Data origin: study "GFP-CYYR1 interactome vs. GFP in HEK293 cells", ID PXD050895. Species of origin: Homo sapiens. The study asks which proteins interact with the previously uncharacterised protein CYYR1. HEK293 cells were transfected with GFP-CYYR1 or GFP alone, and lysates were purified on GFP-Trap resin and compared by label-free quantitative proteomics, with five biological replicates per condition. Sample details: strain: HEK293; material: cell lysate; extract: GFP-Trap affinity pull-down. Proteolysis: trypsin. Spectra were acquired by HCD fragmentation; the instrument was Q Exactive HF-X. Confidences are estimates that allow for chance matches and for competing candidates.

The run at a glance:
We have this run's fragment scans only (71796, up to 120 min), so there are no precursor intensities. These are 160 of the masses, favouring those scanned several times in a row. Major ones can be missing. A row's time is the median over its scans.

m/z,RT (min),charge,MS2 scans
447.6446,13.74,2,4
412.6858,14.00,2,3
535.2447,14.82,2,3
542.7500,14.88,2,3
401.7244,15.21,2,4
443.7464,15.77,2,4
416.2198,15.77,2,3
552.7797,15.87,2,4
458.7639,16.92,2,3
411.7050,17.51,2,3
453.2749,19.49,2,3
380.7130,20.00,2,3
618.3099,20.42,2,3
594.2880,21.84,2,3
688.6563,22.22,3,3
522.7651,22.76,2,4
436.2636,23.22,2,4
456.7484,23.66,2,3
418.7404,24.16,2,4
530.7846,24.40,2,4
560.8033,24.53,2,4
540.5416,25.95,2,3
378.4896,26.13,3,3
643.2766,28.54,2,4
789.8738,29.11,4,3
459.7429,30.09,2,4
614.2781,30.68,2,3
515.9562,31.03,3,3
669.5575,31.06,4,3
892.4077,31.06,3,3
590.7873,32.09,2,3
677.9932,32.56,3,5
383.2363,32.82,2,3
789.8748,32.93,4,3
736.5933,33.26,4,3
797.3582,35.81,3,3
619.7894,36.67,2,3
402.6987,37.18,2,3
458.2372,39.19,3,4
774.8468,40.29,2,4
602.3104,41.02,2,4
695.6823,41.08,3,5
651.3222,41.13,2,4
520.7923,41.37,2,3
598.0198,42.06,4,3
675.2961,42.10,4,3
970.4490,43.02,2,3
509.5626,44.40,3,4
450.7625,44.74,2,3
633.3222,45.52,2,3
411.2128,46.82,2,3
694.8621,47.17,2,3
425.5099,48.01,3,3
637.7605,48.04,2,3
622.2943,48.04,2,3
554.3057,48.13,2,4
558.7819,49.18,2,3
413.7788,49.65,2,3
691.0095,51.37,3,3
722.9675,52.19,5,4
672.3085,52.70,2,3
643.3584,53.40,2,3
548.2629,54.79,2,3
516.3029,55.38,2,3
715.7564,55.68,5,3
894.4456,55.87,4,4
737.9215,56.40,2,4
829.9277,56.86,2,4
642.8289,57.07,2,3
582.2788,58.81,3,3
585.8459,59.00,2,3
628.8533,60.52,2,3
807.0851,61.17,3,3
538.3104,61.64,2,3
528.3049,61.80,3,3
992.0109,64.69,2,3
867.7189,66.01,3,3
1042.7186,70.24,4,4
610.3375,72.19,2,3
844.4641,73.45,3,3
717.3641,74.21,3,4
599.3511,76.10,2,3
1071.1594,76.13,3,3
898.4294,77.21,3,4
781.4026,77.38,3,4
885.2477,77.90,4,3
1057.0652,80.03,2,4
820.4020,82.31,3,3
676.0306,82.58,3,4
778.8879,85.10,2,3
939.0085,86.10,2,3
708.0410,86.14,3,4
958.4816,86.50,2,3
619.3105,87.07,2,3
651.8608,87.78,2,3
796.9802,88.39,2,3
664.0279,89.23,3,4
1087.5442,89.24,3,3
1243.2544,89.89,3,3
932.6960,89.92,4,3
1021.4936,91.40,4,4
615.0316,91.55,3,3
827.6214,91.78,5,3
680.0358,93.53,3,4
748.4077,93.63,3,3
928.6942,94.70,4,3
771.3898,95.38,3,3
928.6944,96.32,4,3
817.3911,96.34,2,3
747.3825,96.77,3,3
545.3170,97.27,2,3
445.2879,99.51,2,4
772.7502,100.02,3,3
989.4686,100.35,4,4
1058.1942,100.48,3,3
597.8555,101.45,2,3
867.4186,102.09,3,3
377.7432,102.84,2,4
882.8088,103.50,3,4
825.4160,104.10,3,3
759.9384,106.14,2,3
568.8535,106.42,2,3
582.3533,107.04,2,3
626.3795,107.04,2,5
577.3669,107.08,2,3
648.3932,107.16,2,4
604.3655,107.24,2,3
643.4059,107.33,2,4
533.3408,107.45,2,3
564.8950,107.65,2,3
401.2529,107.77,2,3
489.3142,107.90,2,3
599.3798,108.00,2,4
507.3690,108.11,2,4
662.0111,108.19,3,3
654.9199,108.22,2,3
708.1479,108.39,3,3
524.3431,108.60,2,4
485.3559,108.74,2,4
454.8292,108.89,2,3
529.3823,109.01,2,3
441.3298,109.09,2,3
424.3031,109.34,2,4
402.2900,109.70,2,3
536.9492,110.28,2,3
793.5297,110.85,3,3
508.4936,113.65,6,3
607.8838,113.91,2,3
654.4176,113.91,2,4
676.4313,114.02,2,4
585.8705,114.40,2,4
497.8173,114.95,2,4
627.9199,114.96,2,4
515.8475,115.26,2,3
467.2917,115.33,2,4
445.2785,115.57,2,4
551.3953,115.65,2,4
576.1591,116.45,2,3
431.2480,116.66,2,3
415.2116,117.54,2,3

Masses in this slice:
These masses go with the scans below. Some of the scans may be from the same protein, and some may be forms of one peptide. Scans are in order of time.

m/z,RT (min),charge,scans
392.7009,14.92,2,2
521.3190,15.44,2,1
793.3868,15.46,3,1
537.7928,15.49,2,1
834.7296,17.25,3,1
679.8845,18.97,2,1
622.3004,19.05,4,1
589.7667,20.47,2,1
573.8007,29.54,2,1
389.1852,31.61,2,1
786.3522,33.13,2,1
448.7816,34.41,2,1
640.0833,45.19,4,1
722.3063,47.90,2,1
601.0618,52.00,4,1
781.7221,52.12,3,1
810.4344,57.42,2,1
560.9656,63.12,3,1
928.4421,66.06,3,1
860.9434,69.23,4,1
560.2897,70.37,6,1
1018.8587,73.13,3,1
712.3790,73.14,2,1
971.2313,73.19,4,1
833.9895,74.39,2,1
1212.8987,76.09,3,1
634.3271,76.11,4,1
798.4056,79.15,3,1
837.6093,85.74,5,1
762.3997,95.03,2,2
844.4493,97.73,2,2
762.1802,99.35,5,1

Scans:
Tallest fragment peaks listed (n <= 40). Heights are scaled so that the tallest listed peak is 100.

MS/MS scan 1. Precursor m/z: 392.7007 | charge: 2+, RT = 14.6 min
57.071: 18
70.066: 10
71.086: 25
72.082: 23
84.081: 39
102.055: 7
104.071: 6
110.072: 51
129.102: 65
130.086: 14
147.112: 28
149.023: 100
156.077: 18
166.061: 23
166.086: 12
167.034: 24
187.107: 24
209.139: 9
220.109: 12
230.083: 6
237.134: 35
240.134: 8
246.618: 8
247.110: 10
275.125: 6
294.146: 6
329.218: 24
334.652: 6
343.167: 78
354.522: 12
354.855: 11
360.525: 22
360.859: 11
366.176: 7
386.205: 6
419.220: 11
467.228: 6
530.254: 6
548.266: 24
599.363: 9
Matched peaks:
- y1, 147.112
- y4, 419.220
- y5, 548.266
- y6++, 343.167
- b2, 237.134
- b3, 366.176
- y1-H2O, 129.102
- y1-NH3, 130.086
- y5-H2O, 530.254
- y6-NH3++, 334.652
- a2, 209.139
- Imm-V, 72.082
- Imm-K-NH3, 84.081
- Imm-E, 102.055
- Imm-H, 110.072
Top hit: VHEGSQK (confidence 98%)

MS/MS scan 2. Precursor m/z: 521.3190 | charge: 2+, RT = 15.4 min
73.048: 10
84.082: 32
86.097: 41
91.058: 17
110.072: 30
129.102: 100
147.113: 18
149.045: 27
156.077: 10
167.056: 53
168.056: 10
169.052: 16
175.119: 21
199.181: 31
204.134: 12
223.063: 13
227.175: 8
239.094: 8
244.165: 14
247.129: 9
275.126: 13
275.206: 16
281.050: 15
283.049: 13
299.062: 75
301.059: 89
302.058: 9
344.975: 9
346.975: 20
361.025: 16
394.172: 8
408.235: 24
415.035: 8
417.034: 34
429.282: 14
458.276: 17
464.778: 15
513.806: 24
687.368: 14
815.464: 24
Matched peaks:
- y1, 147.113
- y2, 204.134
- y4, 429.282
- y6, 687.368
- y7, 815.464
- y7++, 408.235
- y8++, 464.778
- b2, 227.175
- y1-H2O, 129.102
- a2, 199.181
- Imm-K-NH3, 84.082
- Imm-L/I, 86.097
Top hit: ILKEEPKGK (confidence 99%)

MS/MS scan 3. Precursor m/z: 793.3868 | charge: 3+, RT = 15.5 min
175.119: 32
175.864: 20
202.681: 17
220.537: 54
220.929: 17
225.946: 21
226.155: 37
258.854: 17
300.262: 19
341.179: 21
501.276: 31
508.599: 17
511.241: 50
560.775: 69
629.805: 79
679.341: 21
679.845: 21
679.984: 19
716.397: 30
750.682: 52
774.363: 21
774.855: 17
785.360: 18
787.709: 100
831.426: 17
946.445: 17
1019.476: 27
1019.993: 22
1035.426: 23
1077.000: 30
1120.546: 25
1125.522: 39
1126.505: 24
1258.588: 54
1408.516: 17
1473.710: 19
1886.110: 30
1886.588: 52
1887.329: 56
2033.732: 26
Matched peaks:
- y1, 175.119
- y4, 501.276
- y6, 716.397
- y7, 831.426
- y8, 946.445
- y11, 1258.588
- y11++, 629.805
- y12++, 679.341
- y18++, 1019.476
- y19++, 1077.000
- y20++, 1125.522
- y20+++, 750.682
- b2, 226.155
- b3, 341.179
- b9++, 511.241
- b10, 1120.546
- b10++, 560.775
- b14++, 774.363
- parent-NH3+++, 787.709
- y12++ iso1, 679.845
Top hit: KPDGSRHQDVPSQDDSKPTQR (confidence 99%)

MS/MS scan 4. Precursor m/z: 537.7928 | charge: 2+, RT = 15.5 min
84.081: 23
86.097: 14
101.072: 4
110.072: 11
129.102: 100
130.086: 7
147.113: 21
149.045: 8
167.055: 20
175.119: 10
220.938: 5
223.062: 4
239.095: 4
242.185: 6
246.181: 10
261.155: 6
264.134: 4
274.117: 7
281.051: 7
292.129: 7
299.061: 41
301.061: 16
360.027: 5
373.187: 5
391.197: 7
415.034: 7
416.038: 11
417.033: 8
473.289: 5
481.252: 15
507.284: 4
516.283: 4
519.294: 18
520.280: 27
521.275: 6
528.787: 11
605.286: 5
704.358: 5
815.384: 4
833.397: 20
Matched peaks:
- y1, 147.113
- y2, 261.155
- y5, 605.286
- y6, 704.358
- y7, 833.397
- y8++, 481.252
- b2, 242.185
- y1-H2O, 129.102
- y1-NH3, 130.086
- y7-H2O, 815.384
- parent-H2O++, 528.787
- Imm-K-NH3, 84.081
- Imm-L/I, 86.097
Top hit: IKEVNETNK (confidence 99%)

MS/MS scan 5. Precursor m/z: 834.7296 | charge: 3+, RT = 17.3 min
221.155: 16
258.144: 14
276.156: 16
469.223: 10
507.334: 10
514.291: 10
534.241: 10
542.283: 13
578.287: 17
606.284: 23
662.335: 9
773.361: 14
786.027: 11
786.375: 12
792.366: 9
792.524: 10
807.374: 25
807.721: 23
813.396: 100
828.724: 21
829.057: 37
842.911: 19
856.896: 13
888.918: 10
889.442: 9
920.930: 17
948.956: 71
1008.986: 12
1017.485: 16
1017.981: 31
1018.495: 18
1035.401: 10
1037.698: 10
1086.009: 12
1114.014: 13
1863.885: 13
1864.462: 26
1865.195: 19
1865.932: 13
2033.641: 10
Matched peaks:
- y2, 276.156
- y4, 534.241
- y5, 662.335
- y8, 1018.495
- y15++, 842.911
- y17++, 948.956
- y18++, 1017.485
- y19++, 1086.009
- b4, 469.223
- b5, 606.284
- b15++, 807.374
- b16++, 856.896
- b17++, 920.930
- b20++, 1114.014
- y2-H2O, 258.144
- y6-NH3, 773.361
- y18-NH3++, 1008.986
- b5-CH4SO, 542.283
- a5, 578.287
- parent-CH4SO+++, 813.396
- parent-H2O+++, 828.724
- parent-NH3+++, 829.057
- y18++ iso1, 1017.981
Top hit: ALM[Oxidation]HHPDRHSGASAEVQKEEEK (confidence 90%)

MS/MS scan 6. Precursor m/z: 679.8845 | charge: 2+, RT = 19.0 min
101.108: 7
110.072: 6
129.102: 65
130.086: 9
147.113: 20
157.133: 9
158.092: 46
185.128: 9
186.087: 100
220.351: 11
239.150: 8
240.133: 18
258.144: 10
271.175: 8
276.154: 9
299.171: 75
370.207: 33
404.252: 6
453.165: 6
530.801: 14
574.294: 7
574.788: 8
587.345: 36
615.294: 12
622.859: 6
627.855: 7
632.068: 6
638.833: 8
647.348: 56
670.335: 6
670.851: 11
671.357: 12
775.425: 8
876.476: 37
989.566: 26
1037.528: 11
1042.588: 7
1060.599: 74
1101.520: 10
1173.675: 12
Matched peaks:
- y1, 147.113
- y2, 276.154
- y3, 404.252
- y6, 775.425
- y7, 876.476
- y8, 989.566
- y9, 1060.599
- y9++, 530.801
- y10, 1173.675
- y10++, 587.345
- y11++, 622.859
- b2, 186.087
- b3, 299.171
- b4, 370.207
- y1-H2O, 129.102
- y1-NH3, 130.086
- y2-H2O, 258.144
- y9-H2O, 1042.588
- a2, 158.092
- a3, 271.175
- int. AI-CO, 157.133
- int. AI, 185.128
- Imm-K, 101.108
Top hit: NAIAITNKEKEK (confidence 99%)

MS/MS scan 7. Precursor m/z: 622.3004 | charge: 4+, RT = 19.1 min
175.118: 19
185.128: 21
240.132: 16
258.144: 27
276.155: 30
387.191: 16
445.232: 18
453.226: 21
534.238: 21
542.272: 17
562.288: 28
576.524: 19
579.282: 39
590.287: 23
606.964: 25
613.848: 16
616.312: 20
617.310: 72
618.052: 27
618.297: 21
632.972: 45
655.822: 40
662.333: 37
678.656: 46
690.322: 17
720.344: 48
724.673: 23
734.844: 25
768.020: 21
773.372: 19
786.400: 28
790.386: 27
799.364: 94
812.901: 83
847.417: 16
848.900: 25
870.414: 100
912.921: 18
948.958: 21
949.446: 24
Relative to scan 5, the neutral mass is about 15.99 Da lighter. Recurring here: scan 5's y2, y4, y5 and y17++. Shifted by that mass, divided by the ion's charge: scan 5's b4 to 453.226, b5 to 590.287, b15++ to 799.364, b16++ to 848.900, b17++ to 912.921.
Matched peaks:
- y2, 276.155
- y4, 534.238
- y5, 662.333
- y6, 790.386
- y7++, 445.232
- y17++, 948.958
- y17+++, 632.972
- y18+++, 678.656
- y20+++, 768.020
- b2, 185.128
- b4, 453.226
- b5, 590.287
- b14++, 734.844
- b15++, 799.364
- b16++, 848.900
- b17++, 912.921
- y2-H2O, 258.144
- y3-H2O, 387.191
- y6-NH3, 773.372
- b13-H2O++, 690.322
- a5, 562.288
Top hit: ALMHHPDRHSGASAEVQKEEEK (confidence 99%)

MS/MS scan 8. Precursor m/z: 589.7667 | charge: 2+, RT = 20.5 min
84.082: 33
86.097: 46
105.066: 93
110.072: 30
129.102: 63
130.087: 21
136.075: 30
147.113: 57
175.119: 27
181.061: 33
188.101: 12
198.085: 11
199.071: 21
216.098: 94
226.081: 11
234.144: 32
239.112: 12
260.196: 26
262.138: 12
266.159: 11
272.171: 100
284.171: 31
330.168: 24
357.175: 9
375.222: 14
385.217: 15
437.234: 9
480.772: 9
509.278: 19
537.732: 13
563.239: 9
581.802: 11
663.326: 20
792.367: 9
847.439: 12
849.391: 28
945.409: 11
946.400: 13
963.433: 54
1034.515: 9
Matched peaks:
- y1, 147.113
- y2, 284.171
- y3, 385.217
- y5, 663.326
- y6, 792.367
- y7, 849.391
- y8, 963.433
- b2, 216.098
- y1-H2O, 129.102
- y1-NH3, 130.087
- y2-H2O, 266.159
- y8-NH3, 946.400
- y9-NH3++, 537.732
- b2-H2O, 198.085
- b2-NH3, 199.071
- a2, 188.101
- int. TH, 239.112
- Imm-K-NH3, 84.082
- Imm-H, 110.072
Top hit: SQNGEFMTHK (confidence 99%)

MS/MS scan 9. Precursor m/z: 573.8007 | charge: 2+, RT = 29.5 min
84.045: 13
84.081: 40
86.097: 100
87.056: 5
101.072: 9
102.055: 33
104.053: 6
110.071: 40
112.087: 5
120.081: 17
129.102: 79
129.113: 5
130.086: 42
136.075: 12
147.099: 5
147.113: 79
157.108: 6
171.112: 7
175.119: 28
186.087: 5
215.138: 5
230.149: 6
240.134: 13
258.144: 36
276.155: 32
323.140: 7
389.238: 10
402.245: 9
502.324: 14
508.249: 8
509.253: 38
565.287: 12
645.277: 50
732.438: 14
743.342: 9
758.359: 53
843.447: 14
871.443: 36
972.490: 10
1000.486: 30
Matched peaks:
- y1, 147.113
- y2, 276.155
- y3, 389.238
- y4, 502.324
- b5, 645.277
- b5++, 323.140
- b6, 758.359
- b7, 871.443
- b8, 1000.486
- y1-H2O, 129.102
- y1-NH3, 130.086
- y2-H2O, 258.144
- a1, 129.113
- a7, 843.447
- a8, 972.490
- parent-NH3++, 565.287
- Imm-E-H2O, 84.045
- Imm-K-NH3, 84.081
- Imm-L/I, 86.097
- Imm-N, 87.056
- Imm-Q, 101.072
- Imm-E, 102.055
- Imm-M, 104.053
- Imm-R-NH3, 112.087
Top hit: RQNMDLLEK (confidence 99%)

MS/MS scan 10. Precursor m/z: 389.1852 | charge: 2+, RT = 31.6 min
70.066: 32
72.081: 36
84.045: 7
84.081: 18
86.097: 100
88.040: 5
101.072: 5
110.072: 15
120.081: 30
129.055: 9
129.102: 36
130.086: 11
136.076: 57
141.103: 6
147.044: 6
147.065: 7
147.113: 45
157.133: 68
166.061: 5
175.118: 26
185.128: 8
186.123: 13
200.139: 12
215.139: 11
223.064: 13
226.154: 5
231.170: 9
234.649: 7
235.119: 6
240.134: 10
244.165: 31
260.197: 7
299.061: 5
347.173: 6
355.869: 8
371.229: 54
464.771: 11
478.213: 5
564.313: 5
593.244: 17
Matched peaks:
- y1, 147.113
- y2, 244.165
- y3, 347.173
- y4, 478.213
- y5, 593.244
- b2, 185.128
- y1-H2O, 129.102
- y1-NH3, 130.086
- y2-H2O, 226.154
- a2, 157.133
- Imm-P, 70.066
- Imm-K-NH3, 84.081
- Imm-L/I, 86.097
- Imm-D, 88.040
Top hit: AIDMCPK (confidence 99%)

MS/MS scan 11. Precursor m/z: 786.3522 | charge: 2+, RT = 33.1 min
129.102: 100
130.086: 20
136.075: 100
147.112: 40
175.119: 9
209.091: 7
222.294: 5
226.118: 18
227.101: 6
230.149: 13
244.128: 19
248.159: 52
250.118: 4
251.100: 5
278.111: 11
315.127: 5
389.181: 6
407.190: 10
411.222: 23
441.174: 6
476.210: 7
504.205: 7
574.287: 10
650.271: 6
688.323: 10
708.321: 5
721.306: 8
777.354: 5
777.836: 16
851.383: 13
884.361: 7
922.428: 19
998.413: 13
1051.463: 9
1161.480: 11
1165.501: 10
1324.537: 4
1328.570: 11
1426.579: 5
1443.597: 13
Matched peaks:
- y1, 147.112
- y2, 248.159
- y3, 411.222
- y4, 574.287
- y5, 688.323
- y6, 851.383
- y7, 922.428
- y8, 1051.463
- y9, 1165.501
- y10, 1328.570
- y11, 1443.597
- b2, 244.128
- b3, 407.190
- b5, 650.271
- b6, 721.306
- b7, 884.361
- b8, 998.413
- b9, 1161.480
- b10, 1324.537
- y1-H2O, 129.102
- y1-NH3, 130.086
- y2-H2O, 230.149
- y11-NH3, 1426.579
- b2-H2O, 226.118
- b2-NH3, 227.101
- b3-H2O, 389.181
- b4-NH3, 504.205
- parent-H2O++, 777.354
- parent-NH3++, 777.836
- int. YN-CO, 250.118
- int. YN, 278.111
- int. NEA, 315.127
- int. YNY, 441.174
- Imm-Y, 136.075
Top hit: KDYNEAYNYYTK (confidence 99%)

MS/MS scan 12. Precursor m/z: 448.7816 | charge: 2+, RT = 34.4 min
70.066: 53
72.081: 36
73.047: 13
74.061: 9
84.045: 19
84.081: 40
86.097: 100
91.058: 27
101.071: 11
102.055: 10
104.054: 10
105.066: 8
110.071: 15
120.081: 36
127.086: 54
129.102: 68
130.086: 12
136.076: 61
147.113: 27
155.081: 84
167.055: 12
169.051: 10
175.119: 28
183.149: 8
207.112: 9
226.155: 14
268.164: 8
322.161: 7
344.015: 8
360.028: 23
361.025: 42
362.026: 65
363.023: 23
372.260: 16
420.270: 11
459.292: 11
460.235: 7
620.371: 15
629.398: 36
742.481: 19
Matched peaks:
- y1, 147.113
- y3, 372.260
- y4, 459.292
- y6, 629.398
- y7, 742.481
- y8++, 420.270
- b2, 155.081
- b3, 268.164
- y1-H2O, 129.102
- y1-NH3, 130.086
- a2, 127.086
- int. PK, 226.155
- Imm-P, 70.066
- Imm-K-NH3, 84.081
- Imm-L/I, 86.097
Top hit: GPLGLSPKK (confidence 99%)

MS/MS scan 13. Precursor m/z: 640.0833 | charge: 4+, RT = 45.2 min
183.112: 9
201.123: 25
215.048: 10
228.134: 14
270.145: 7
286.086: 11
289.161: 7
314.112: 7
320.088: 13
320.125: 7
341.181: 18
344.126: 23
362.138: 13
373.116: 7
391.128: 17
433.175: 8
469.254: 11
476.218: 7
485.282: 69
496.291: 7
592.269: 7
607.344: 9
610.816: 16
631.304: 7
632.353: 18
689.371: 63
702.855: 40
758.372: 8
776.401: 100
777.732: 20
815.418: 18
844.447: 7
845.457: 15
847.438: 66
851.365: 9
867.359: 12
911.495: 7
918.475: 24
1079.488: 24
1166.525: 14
Matched peaks:
- y8++, 469.254
- y11++, 610.816
- y13++, 702.855
- y22+++, 815.418
- b2, 228.134
- b8, 911.495
- y14-H2O++, 758.372
Top hit: INAVERDLLEPSPADQLGNGHRR (confidence 90%)

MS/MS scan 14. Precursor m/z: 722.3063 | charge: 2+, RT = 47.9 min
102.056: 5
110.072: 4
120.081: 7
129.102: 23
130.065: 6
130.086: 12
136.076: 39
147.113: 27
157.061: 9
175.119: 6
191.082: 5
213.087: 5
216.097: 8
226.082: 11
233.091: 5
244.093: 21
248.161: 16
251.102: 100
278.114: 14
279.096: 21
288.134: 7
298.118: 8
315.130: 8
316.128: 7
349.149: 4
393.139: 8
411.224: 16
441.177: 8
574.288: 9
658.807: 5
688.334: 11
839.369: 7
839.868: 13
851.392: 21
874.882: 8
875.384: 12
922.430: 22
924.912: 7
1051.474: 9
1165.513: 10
Relative to scan 11, the neutral mass is about 128.09 Da lighter. Recurring here: scan 11's y2, y3, y4, y5, y6, y7, y8 and y9. Moved by the same mass: scan 11's b3 to 279.096 (b2 here).
Matched peaks:
- y1, 147.113
- y2, 248.161
- y3, 411.224
- y4, 574.288
- y5, 688.334
- y6, 851.392
- y7, 922.430
- y8, 1051.474
- y9, 1165.513
- b2, 279.096
- b3, 393.139
- y1-H2O, 129.102
- y1-NH3, 130.086
- a2, 251.102
- int. NE-CO, 216.097
- int. NE-H2O, 226.082
- int. NE, 244.093
- int. YN, 278.114
- int. NEA, 315.130
- int. AYN, 349.149
- int. YNY, 441.177
- Imm-E, 102.056
- Imm-Y, 136.076
Top hit: DYNEAYNYYTK (confidence 99%)

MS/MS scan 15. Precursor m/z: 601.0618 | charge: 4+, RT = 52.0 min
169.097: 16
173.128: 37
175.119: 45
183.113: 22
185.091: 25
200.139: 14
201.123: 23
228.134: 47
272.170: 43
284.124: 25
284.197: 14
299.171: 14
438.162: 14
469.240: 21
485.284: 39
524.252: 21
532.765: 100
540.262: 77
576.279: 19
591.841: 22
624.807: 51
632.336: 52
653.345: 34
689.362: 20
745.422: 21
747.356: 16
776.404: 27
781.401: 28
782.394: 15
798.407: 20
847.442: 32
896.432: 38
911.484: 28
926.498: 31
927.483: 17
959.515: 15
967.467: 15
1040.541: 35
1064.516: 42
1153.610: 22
Compared with scan 13, the neutral mass is about 156.09 Da lighter. The peaks in common include scan 13's b2 and b8. Shifted by that mass, divided by the ion's charge: scan 13's y11++ to 532.765 (y10++ here), y13++ to 624.807 (y12++ here).
Matched peaks:
- y1, 175.119
- y5, 540.262
- y6, 653.345
- y7, 781.401
- y8, 896.432
- y9, 967.467
- y10, 1064.516
- y10++, 532.765
- y11++, 576.279
- y12++, 624.807
- b2, 228.134
- b3, 299.171
- b7, 798.407
- b8, 911.484
- b10, 1153.610
- y10-NH3++, 524.252
- a2, 200.139
- int. PA, 169.097
- int. PS, 185.091
- int. PAD, 284.124
Top hit: INAVERDLLEPSPADQLGNGHR (confidence 99%)

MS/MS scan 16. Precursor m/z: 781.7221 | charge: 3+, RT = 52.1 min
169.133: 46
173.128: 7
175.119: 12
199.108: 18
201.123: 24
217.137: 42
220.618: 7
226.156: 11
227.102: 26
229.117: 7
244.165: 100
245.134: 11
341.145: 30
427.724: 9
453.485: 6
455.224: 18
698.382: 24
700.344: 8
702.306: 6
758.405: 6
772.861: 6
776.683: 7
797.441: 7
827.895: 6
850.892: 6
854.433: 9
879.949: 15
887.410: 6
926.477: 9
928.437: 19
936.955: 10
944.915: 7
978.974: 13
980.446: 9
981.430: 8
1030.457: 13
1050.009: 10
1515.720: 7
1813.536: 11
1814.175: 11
Matched peaks:
- y2, 244.165
- y6, 698.382
- y7, 797.441
- y8, 926.477
- y16++, 879.949
- y17++, 936.955
- y19++, 1050.009
- y19+++, 700.344
- b2, 245.134
- y2-H2O, 226.156
- b8-H2O, 928.437
- a2, 217.137
- int. PT, 199.108
- int. VE-CO, 201.123
- int. PE, 227.102
- int. VE, 229.117
- int. PEN, 341.145
- int. PNKD, 455.224
- int. PENPTY, 702.306
Top hit: LMPENPTYAETAVEVPNKDPK (confidence 90%)

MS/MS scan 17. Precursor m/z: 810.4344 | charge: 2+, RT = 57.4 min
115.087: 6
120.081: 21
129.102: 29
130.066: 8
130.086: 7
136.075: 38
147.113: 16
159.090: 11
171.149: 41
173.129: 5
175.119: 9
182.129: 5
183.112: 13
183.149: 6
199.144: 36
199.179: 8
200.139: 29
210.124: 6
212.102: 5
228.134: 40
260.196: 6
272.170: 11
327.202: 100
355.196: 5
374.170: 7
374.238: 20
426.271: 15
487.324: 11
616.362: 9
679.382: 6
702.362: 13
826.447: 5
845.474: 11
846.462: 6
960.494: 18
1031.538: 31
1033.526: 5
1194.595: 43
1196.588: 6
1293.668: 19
Matched peaks:
- y1, 147.113
- y2, 260.196
- y3, 374.238
- y4, 487.324
- y5, 616.362
- y7, 845.474
- y8, 960.494
- y9, 1031.538
- y10, 1194.595
- y11, 1293.668
- b2, 199.144
- b3, 327.202
- b4, 426.271
- y1-H2O, 129.102
- y1-NH3, 130.086
- y12-H2O++, 702.362
- a2, 171.149
- int. VQ-CO, 200.139
- int. VQ, 228.134
- Imm-Y, 136.075
Top hit: VVQVYADTQEINLK (confidence 99%)

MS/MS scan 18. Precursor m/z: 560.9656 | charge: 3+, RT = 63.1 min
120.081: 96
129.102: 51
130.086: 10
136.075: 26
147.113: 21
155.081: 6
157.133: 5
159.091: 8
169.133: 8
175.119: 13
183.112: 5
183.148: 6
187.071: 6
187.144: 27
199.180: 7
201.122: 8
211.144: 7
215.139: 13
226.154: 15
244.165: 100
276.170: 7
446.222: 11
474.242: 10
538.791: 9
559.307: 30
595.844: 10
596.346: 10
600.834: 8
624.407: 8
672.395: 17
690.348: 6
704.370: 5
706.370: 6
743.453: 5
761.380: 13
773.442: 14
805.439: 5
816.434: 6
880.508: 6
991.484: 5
Matched peaks:
- y1, 147.113
- y2, 244.165
- y4, 446.222
- y5, 559.307
- y6, 672.395
- y7, 773.442
- b2, 276.170
- b6, 690.348
- b7, 761.380
- y1-H2O, 129.102
- y1-NH3, 130.086
- y2-H2O, 226.154
- b9-H2O, 991.484
- int. LS-H2O, 183.112
- int. GE, 187.071
- int. TI-CO, 187.144
- int. LS, 201.122
- int. TI, 215.139
- Imm-F, 120.081
Top hit: FKEVGEAFTILSDPK (confidence 99%)

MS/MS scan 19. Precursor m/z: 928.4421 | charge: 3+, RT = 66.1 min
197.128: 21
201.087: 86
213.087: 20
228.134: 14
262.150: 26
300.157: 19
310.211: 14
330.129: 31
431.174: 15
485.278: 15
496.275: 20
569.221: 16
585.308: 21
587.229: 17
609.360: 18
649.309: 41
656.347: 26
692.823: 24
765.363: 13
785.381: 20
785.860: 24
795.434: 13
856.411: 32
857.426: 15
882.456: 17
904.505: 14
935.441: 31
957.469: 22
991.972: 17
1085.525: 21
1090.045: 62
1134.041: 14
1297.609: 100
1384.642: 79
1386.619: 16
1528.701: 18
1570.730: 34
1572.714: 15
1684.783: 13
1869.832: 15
Matched peaks:
- y2, 262.150
- y5, 585.308
- y6, 656.347
- y7, 785.381
- y8, 856.411
- y9, 957.469
- y10, 1085.525
- y12, 1297.609
- y12++, 649.309
- y13, 1384.642
- y13++, 692.823
- y14, 1570.730
- y14++, 785.860
- y17++, 935.441
- y18++, 991.972
- y20++, 1090.045
- b2, 201.087
- b3, 330.129
- b4, 431.174
- b6-H2O, 587.229
- int. PV, 197.128
- int. PD, 213.087
- int. PVI, 310.211
- int. PVIGE, 496.275
- int. PVIGEL, 609.360
Top hit: AEETSSPVIGELWSPDQTAEASHVSR (confidence 99%)

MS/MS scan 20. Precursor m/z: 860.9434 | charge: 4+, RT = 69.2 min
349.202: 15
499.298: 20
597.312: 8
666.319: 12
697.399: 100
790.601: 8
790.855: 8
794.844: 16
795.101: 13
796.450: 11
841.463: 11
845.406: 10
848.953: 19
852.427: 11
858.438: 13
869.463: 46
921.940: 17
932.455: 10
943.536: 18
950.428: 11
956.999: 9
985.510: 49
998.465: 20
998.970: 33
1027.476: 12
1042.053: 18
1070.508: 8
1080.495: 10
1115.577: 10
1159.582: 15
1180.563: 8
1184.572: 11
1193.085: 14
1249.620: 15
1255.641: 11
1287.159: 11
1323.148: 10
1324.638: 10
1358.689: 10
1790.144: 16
Matched peaks:
- y4, 499.298
- y6, 697.399
- y6++, 349.202
- y8, 943.536
- y15++, 848.953
- y18++, 985.510
- y19++, 1042.053
- y20++, 1115.577
- b9, 869.463
- b14, 1358.689
- b20++, 956.999
- b24++, 1193.085
- b25++, 1249.620
- b26++, 1323.148
- b9-NH3, 852.427
- b13-H2O++, 597.312
- b24-NH3++, 1184.572
Top hit: MVRAPVGSAPGTSFLGSEPARDNSLFVPTPVQR (confidence 90%)

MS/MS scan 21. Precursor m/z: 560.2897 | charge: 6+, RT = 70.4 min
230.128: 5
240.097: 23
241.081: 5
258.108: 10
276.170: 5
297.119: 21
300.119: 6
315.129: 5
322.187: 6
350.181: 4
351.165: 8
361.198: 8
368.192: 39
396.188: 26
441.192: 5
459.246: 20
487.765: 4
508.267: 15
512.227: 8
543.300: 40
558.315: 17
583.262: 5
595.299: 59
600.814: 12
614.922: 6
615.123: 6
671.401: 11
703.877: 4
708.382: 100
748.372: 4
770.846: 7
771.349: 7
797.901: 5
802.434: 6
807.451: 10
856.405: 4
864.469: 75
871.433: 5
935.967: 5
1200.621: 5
Matched peaks:
- y2, 322.187
- y3, 459.246
- y3++, 230.128
- y4, 558.315
- y5, 671.401
- y6, 802.434
- y10, 1200.621
- y10++, 600.814
Top hit: ASEPAGGPRREDIVDTMVFKPSDVMLVHFR (confidence 60%)

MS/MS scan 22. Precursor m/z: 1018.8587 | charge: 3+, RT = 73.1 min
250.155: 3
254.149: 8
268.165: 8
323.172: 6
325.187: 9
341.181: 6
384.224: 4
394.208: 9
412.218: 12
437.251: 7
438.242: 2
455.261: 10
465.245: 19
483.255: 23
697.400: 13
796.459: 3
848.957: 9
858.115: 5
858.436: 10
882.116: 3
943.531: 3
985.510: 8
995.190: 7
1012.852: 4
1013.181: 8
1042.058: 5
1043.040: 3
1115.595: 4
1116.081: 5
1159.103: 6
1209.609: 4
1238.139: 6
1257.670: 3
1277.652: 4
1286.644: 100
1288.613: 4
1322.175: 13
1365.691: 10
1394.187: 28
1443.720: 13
Compared with scan 20, this peptide measures about 386.19 Da lighter. Shared peaks include that scan's y6, y8, y15++, y18++, y19++ and y20++.
Matched peaks:
- y4++, 250.155
- y6, 697.400
- y7, 796.459
- y8, 943.531
- y11, 1257.670
- y15++, 848.957
- y18++, 985.510
- y19++, 1042.058
- y20++, 1115.595
- y21++, 1159.103
- y22++, 1209.609
- y23++, 1238.139
- y24++, 1286.644
- y25++, 1322.175
- y26++, 1365.691
- y27++, 1394.187
- y28++, 1443.720
- b3, 268.165
- b4, 325.187
- b5, 412.218
- b6, 483.255
- y24-H2O++, 1277.652
- b5-H2O, 394.208
- b6-H2O, 465.245
- a5, 384.224
- a6, 455.261
- parent-H2O+++, 1012.852
- parent-NH3+++, 1013.181
- int. PVG, 254.149
- int. PVGS, 341.181
Top hit: APVGSAPGTSFLGSEPARDNSLFVPTPVQR (confidence 99%)

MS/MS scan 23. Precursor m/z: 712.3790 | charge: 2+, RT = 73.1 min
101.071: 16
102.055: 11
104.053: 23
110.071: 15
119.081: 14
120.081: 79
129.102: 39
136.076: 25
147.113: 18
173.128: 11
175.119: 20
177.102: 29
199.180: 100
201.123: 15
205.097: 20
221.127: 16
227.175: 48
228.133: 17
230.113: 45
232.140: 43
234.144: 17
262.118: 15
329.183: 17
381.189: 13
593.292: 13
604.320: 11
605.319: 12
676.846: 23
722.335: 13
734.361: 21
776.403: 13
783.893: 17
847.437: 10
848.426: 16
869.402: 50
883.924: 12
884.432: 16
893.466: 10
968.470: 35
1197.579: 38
Matched peaks:
- y1, 147.113
- y2, 234.144
- y5, 593.292
- y6, 722.335
- y7, 869.402
- y8, 968.470
- y10, 1197.579
- b2, 227.175
- y1-H2O, 129.102
- a2, 199.180
- int. IS-CO, 173.128
- int. IS, 201.123
- int. QV, 228.133
- int. TQ, 230.113
- Imm-Q, 101.071
- Imm-E, 102.055
- Imm-M, 104.053
- Imm-F, 120.081
Top hit: IITQVFEMDISK (confidence 99%)

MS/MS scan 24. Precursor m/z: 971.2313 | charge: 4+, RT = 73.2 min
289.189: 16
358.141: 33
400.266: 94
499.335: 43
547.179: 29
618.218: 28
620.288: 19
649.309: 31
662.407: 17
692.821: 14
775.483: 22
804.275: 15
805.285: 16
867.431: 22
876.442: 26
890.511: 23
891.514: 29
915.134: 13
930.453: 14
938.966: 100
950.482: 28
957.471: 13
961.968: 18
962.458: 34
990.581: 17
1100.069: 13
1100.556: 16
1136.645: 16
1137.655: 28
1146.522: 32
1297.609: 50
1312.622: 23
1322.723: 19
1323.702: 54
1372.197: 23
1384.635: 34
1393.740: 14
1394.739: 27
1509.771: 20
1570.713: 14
Against scan 19, the neutral mass is about 1098.59 Da heavier. Shared peaks include scan 19's y9, y12, y12++, y13, y13++ and y14.
Matched peaks:
- y9, 957.471
- y12, 1297.609
- y12++, 649.309
- y13, 1384.635
- y13++, 692.821
- y14, 1570.713
- b5, 620.288
- b17++, 950.482
- b20++, 1100.069
Top hit: GHYYVPLLRAEETSSPVIGELWSPDQTAEASHVSR (confidence 60%)

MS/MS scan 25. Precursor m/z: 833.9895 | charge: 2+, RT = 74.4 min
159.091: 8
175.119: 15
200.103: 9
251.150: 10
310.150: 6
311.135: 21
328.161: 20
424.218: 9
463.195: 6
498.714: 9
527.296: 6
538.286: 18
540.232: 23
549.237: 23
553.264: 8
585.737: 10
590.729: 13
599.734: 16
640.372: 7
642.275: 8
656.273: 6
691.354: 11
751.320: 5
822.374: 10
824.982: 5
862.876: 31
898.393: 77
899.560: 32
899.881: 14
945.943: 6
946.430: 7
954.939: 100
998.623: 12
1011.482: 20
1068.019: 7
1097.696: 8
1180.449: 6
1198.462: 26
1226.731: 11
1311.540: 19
Matched peaks:
- y9, 899.560
- y10, 998.623
- y11, 1097.696
- y12, 1226.731
- b2, 200.103
- b3, 328.161
- b3-H2O, 310.150
- b3-NH3, 311.135
- b4-NH3, 424.218
- b5-NH3, 553.264
- parent-H2O++, 824.982
Top hit: QAQIEVVPSASALIIK (confidence 90%)

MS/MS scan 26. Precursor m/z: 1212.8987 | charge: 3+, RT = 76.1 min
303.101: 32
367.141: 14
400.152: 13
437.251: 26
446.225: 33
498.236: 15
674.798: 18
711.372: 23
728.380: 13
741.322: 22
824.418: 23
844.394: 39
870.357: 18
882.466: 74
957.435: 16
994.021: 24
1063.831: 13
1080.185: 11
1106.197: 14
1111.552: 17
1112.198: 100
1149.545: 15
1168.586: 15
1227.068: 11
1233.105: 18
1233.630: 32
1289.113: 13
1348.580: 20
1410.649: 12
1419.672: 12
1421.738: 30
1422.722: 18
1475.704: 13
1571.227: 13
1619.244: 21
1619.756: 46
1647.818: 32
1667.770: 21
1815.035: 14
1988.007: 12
Matched peaks:
- y4, 446.225
- y7, 728.380
- y9, 882.466
- y12, 1168.586
- y15, 1421.738
- y15++, 711.372
- y17, 1647.818
- y17++, 824.418
- y20++, 994.021
- y24++, 1233.105
- y28++, 1475.704
- y32+++, 1112.198
- b2, 303.101
- b3, 400.152
- y25-NH3++, 1289.113
- int. PGPGK, 437.251
- int. PPSCI, 498.236
Top hit: [Acetyl]-MEPPSCIQDEPFPHPLEPEPGVSAQPGPGKPSDK (confidence 90%)

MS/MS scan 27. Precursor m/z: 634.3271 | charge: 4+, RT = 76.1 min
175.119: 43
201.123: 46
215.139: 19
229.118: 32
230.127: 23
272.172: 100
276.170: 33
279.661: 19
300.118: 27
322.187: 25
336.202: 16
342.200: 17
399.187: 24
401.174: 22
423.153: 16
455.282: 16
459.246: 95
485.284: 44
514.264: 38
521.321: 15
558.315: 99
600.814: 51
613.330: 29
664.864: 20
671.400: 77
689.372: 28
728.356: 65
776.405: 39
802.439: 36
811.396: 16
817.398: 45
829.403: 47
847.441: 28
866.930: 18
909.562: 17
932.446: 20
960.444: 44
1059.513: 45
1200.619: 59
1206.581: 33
Matched peaks:
- y1, 175.119
- y2, 322.187
- y3, 459.246
- y3++, 230.127
- y4, 558.315
- y4++, 279.661
- y5, 671.400
- y5++, 336.202
- y6, 802.439
- y10, 1200.619
- y10++, 600.814
- y11++, 664.864
- b3, 401.174
- b4, 514.264
- b5, 613.330
- b6, 728.356
- b7, 829.403
- b8, 960.444
- b9, 1059.513
- b10, 1206.581
- b14++, 817.398
- b15++, 866.930
- b16++, 932.446
- b7-H2O, 811.396
- int. DI-CO, 201.123
- int. DI, 229.118
- int. FK, 276.170
- int. PSD, 300.118
- int. PSDV, 399.187
Top hit: REDIVDTMVFKPSDVMLVHFR (confidence 99%)

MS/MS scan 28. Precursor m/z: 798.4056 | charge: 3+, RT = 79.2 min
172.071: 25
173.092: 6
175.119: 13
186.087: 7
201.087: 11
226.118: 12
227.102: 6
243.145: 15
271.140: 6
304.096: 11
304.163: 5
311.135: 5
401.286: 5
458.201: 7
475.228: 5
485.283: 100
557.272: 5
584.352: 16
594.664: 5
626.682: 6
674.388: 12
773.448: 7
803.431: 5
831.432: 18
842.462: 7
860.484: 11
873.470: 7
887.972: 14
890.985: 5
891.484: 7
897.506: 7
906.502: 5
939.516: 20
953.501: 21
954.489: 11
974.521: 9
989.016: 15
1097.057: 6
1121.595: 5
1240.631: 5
Matched peaks:
- y1, 175.119
- y3, 401.286
- y6, 674.388
- y7, 773.448
- y8, 860.484
- y15++, 831.432
- y16++, 887.972
- y17++, 953.501
- y18++, 989.016
- y20++, 1097.057
- b2, 201.087
- b3, 304.096
- y8-H2O, 842.462
- a2, 173.092
Top hit: AECLAMLGRYPEAQSVASDILR (confidence 99%)

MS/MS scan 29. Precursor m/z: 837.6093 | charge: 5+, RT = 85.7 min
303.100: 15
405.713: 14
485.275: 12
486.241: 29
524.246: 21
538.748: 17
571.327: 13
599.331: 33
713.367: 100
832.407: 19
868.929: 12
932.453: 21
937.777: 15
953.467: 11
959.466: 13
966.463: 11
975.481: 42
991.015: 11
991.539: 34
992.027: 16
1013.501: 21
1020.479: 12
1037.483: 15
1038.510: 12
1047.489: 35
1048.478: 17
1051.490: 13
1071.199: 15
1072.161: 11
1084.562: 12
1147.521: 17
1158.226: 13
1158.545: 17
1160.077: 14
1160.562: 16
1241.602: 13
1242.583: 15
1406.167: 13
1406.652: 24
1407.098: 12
Matched peaks:
- y8, 1051.490
- y13++, 832.407
- y15++, 953.467
- y19++, 1160.077
- y20++, 1241.602
- y23++, 1406.167
- y23+++, 937.777
- y24+++, 975.481
- y27+++, 1071.199
- b5, 486.241
- b6, 599.331
- b7, 713.367
- b8++, 405.713
- b10++, 538.748
- b11, 1147.521
- b12-H2O, 1242.583
- a6, 571.327
Top hit: RNGTGINPYCALIEEAYGLDKIEFLQSHENQEIYQK (confidence 90%)

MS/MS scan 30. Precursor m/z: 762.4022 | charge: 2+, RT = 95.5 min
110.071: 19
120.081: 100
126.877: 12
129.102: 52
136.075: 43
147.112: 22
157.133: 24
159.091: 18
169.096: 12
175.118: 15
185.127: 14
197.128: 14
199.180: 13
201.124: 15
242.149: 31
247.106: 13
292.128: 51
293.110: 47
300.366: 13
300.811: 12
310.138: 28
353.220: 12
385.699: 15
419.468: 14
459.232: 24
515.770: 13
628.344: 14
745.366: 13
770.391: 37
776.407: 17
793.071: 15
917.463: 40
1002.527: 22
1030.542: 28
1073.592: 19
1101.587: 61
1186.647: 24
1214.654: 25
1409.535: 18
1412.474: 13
Matched peaks:
- y2, 310.138
- b6, 770.391
- b6++, 385.699
- b7, 917.463
- b7++, 459.232
- b8, 1030.542
- b8++, 515.770
- b9, 1101.587
- b10, 1214.654
- y2-H2O, 292.128
- y2-NH3, 293.110
- int. LA-CO, 157.133
- int. LA, 185.127
- int. LQ, 242.149
- Imm-F, 120.081
- Imm-Y, 136.075
- Imm-W, 159.091
Top hit: RGEIWQFLALQY (confidence 75%)

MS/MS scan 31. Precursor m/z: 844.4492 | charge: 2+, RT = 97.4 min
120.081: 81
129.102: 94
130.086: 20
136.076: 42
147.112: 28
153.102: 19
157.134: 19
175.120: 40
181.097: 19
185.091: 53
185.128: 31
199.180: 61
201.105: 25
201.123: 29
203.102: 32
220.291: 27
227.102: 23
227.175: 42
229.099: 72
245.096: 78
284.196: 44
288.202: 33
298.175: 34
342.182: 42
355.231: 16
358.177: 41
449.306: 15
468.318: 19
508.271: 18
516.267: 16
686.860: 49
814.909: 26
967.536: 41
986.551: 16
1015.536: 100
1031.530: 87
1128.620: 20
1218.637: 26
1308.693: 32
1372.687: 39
Matched peaks:
- y1, 175.120
- y2, 288.202
- y8, 1015.536
- y8++, 508.271
- y9, 1128.620
- y11++, 686.860
- b2, 203.102
- b2-H2O, 185.091
- b3-H2O, 298.175
- int. LPM[Oxidation], 358.177
Top hit: TTLPM[Oxidation]LPWLMAEIR (confidence 85%); TTLPMLPWLM[Oxidation]AEIR (confidence 5%)

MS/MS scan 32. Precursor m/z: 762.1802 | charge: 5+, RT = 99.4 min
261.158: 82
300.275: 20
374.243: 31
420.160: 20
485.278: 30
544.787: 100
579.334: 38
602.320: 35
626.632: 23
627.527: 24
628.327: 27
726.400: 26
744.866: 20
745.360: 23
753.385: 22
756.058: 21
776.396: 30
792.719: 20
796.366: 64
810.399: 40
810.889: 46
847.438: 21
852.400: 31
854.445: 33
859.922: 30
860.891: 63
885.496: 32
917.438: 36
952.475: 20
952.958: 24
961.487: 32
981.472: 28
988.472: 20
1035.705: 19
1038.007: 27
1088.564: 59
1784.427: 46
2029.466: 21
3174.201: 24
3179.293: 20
Matched peaks:
- y5, 579.334
- y6, 726.400
- y7, 854.445
- y9, 1088.564
- y9++, 544.787
- y13++, 744.866
- y14++, 796.366
- y15++, 860.891
- y16++, 917.438
- y17++, 952.958
- y18++, 988.472
- b2, 261.158
- b3, 374.243
- b14++, 810.399
- b15++, 859.922
- parent++++, 952.475
Top hit: LFLFGEEPSKLDQDVLAALECADVDPHQFPAVHR (confidence 90%)

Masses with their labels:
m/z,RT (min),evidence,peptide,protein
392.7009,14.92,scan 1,VHEGSQK,TBC1D4
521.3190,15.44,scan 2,ILKEEPKGK,ATXN2L
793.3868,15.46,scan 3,KPDGSRHQDVPSQDDSKPTQR,AASDHPPT
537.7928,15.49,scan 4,IKEVNETNK,TRIM33
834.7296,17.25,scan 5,ALM[Oxidation]HHPDRHSGASAEVQKEEEK,DNAJC7
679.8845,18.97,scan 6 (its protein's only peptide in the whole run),NAIAITNKEKEK,SMAP1 (or a close relative) (rests on one peptide)
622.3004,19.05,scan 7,ALMHHPDRHSGASAEVQKEEEK,DNAJC7
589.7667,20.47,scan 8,SQNGEFMTHK,CALD1
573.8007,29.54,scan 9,RQNMDLLEK,TBC1D4
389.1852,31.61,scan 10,AIDMCPK,DNAJC7
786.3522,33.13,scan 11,KDYNEAYNYYTK,DNAJC7
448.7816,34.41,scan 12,GPLGLSPKK,RPL12
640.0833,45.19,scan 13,INAVERDLLEPSPADQLGNGHRR,ANKLE2
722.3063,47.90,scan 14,DYNEAYNYYTK,DNAJC7
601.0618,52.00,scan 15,INAVERDLLEPSPADQLGNGHR,ANKLE2
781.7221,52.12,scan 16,LMPENPTYAETAVEVPNKDPK,LTN1
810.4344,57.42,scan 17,VVQVYADTQEINLK,TRIM33
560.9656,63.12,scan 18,FKEVGEAFTILSDPK,DNAJC7
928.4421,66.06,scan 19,AEETSSPVIGELWSPDQTAEASHVSR,ANKLE2
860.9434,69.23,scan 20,MVRAPVGSAPGTSFLGSEPARDNSLFVPTPVQR,PHYHD1
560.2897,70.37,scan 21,ASEPAGGPRREDIVDTMVFKPSDVMLVHFR (uncertain),"ATXN2L, if the peptide is right"
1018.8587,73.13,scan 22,APVGSAPGTSFLGSEPARDNSLFVPTPVQR,PHYHD1
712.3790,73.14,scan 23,IITQVFEMDISK,TBC1D4
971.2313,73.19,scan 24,GHYYVPLLRAEETSSPVIGELWSPDQTAEASHVSR (uncertain),"ANKLE2, if the peptide is right"
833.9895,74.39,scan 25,QAQIEVVPSASALIIK,RPL12
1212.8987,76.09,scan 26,[Acetyl]-MEPPSCIQDEPFPHPLEPEPGVSAQPGPGKPSDK,TBC1D4
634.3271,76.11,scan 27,REDIVDTMVFKPSDVMLVHFR,ATXN2L
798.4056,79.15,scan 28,AECLAMLGRYPEAQSVASDILR,DNAJC7
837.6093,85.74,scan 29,RNGTGINPYCALIEEAYGLDKIEFLQSHENQEIYQK,KPNA1
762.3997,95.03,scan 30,RGEIWQFLALQY (uncertain),"TBC1D4, if the peptide is right"
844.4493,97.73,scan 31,TTLPM[Oxidation]LPWLMAEIR (site uncertain),TBC1D4
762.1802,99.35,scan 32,LFLFGEEPSKLDQDVLAALECADVDPHQFPAVHR,ANKLE2

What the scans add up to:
- Scans 1, 9, 23, 26 and 31: 5 peptides of TBC1 domain family member 4 (TBC1D4, O60343). These scans cover residues 1-34, 50-63, 326-332, 1159-1170 and 1211-1219 of its 1298 residues. Scan 30 may belong here too.
- Scans 2 and 27: 2 peptides of Ataxin-2-like protein (ATXN2L, Q8WWM7). These scans cover residues 176-196 and 571-579 of its 1075 residues. Scan 21 may belong here too.
- Scans 4 and 17: 2 peptides of E3 ubiquitin-protein ligase TRIM33 (TRIM33, Q9UPN9). These scans cover residues 348-356 and 1044-1057 of its 1127 residues.
- Scans 5, 7, 10, 11, 14, 18 and 28: 6 peptides of DnaJ homolog subfamily C member 7 (DNAJC7, Q99615). These scans cover residues 42-60, 183-204, 405-426 and 428-442 of its 494 residues.
- Scans 12 and 25: 2 peptides of Large ribosomal subunit protein uL11 (RPL12, P30050). These scans cover residues 33-41 and 68-83 of its 165 residues.
- Scans 13, 15, 19 and 32: 4 peptides of Ankyrin repeat and LEM domain-containing protein 2 (ANKLE2, Q86XL3). These scans cover residues 483-508, 767-789 and 824-857 of its 938 residues. Scan 24 may belong here too.
- Scans 20 and 22: 2 peptides of Phytanoyl-CoA dioxygenase domain-containing protein 1 (PHYHD1, Q5SRE7). These scans cover residues 202-234 of its 291 residues.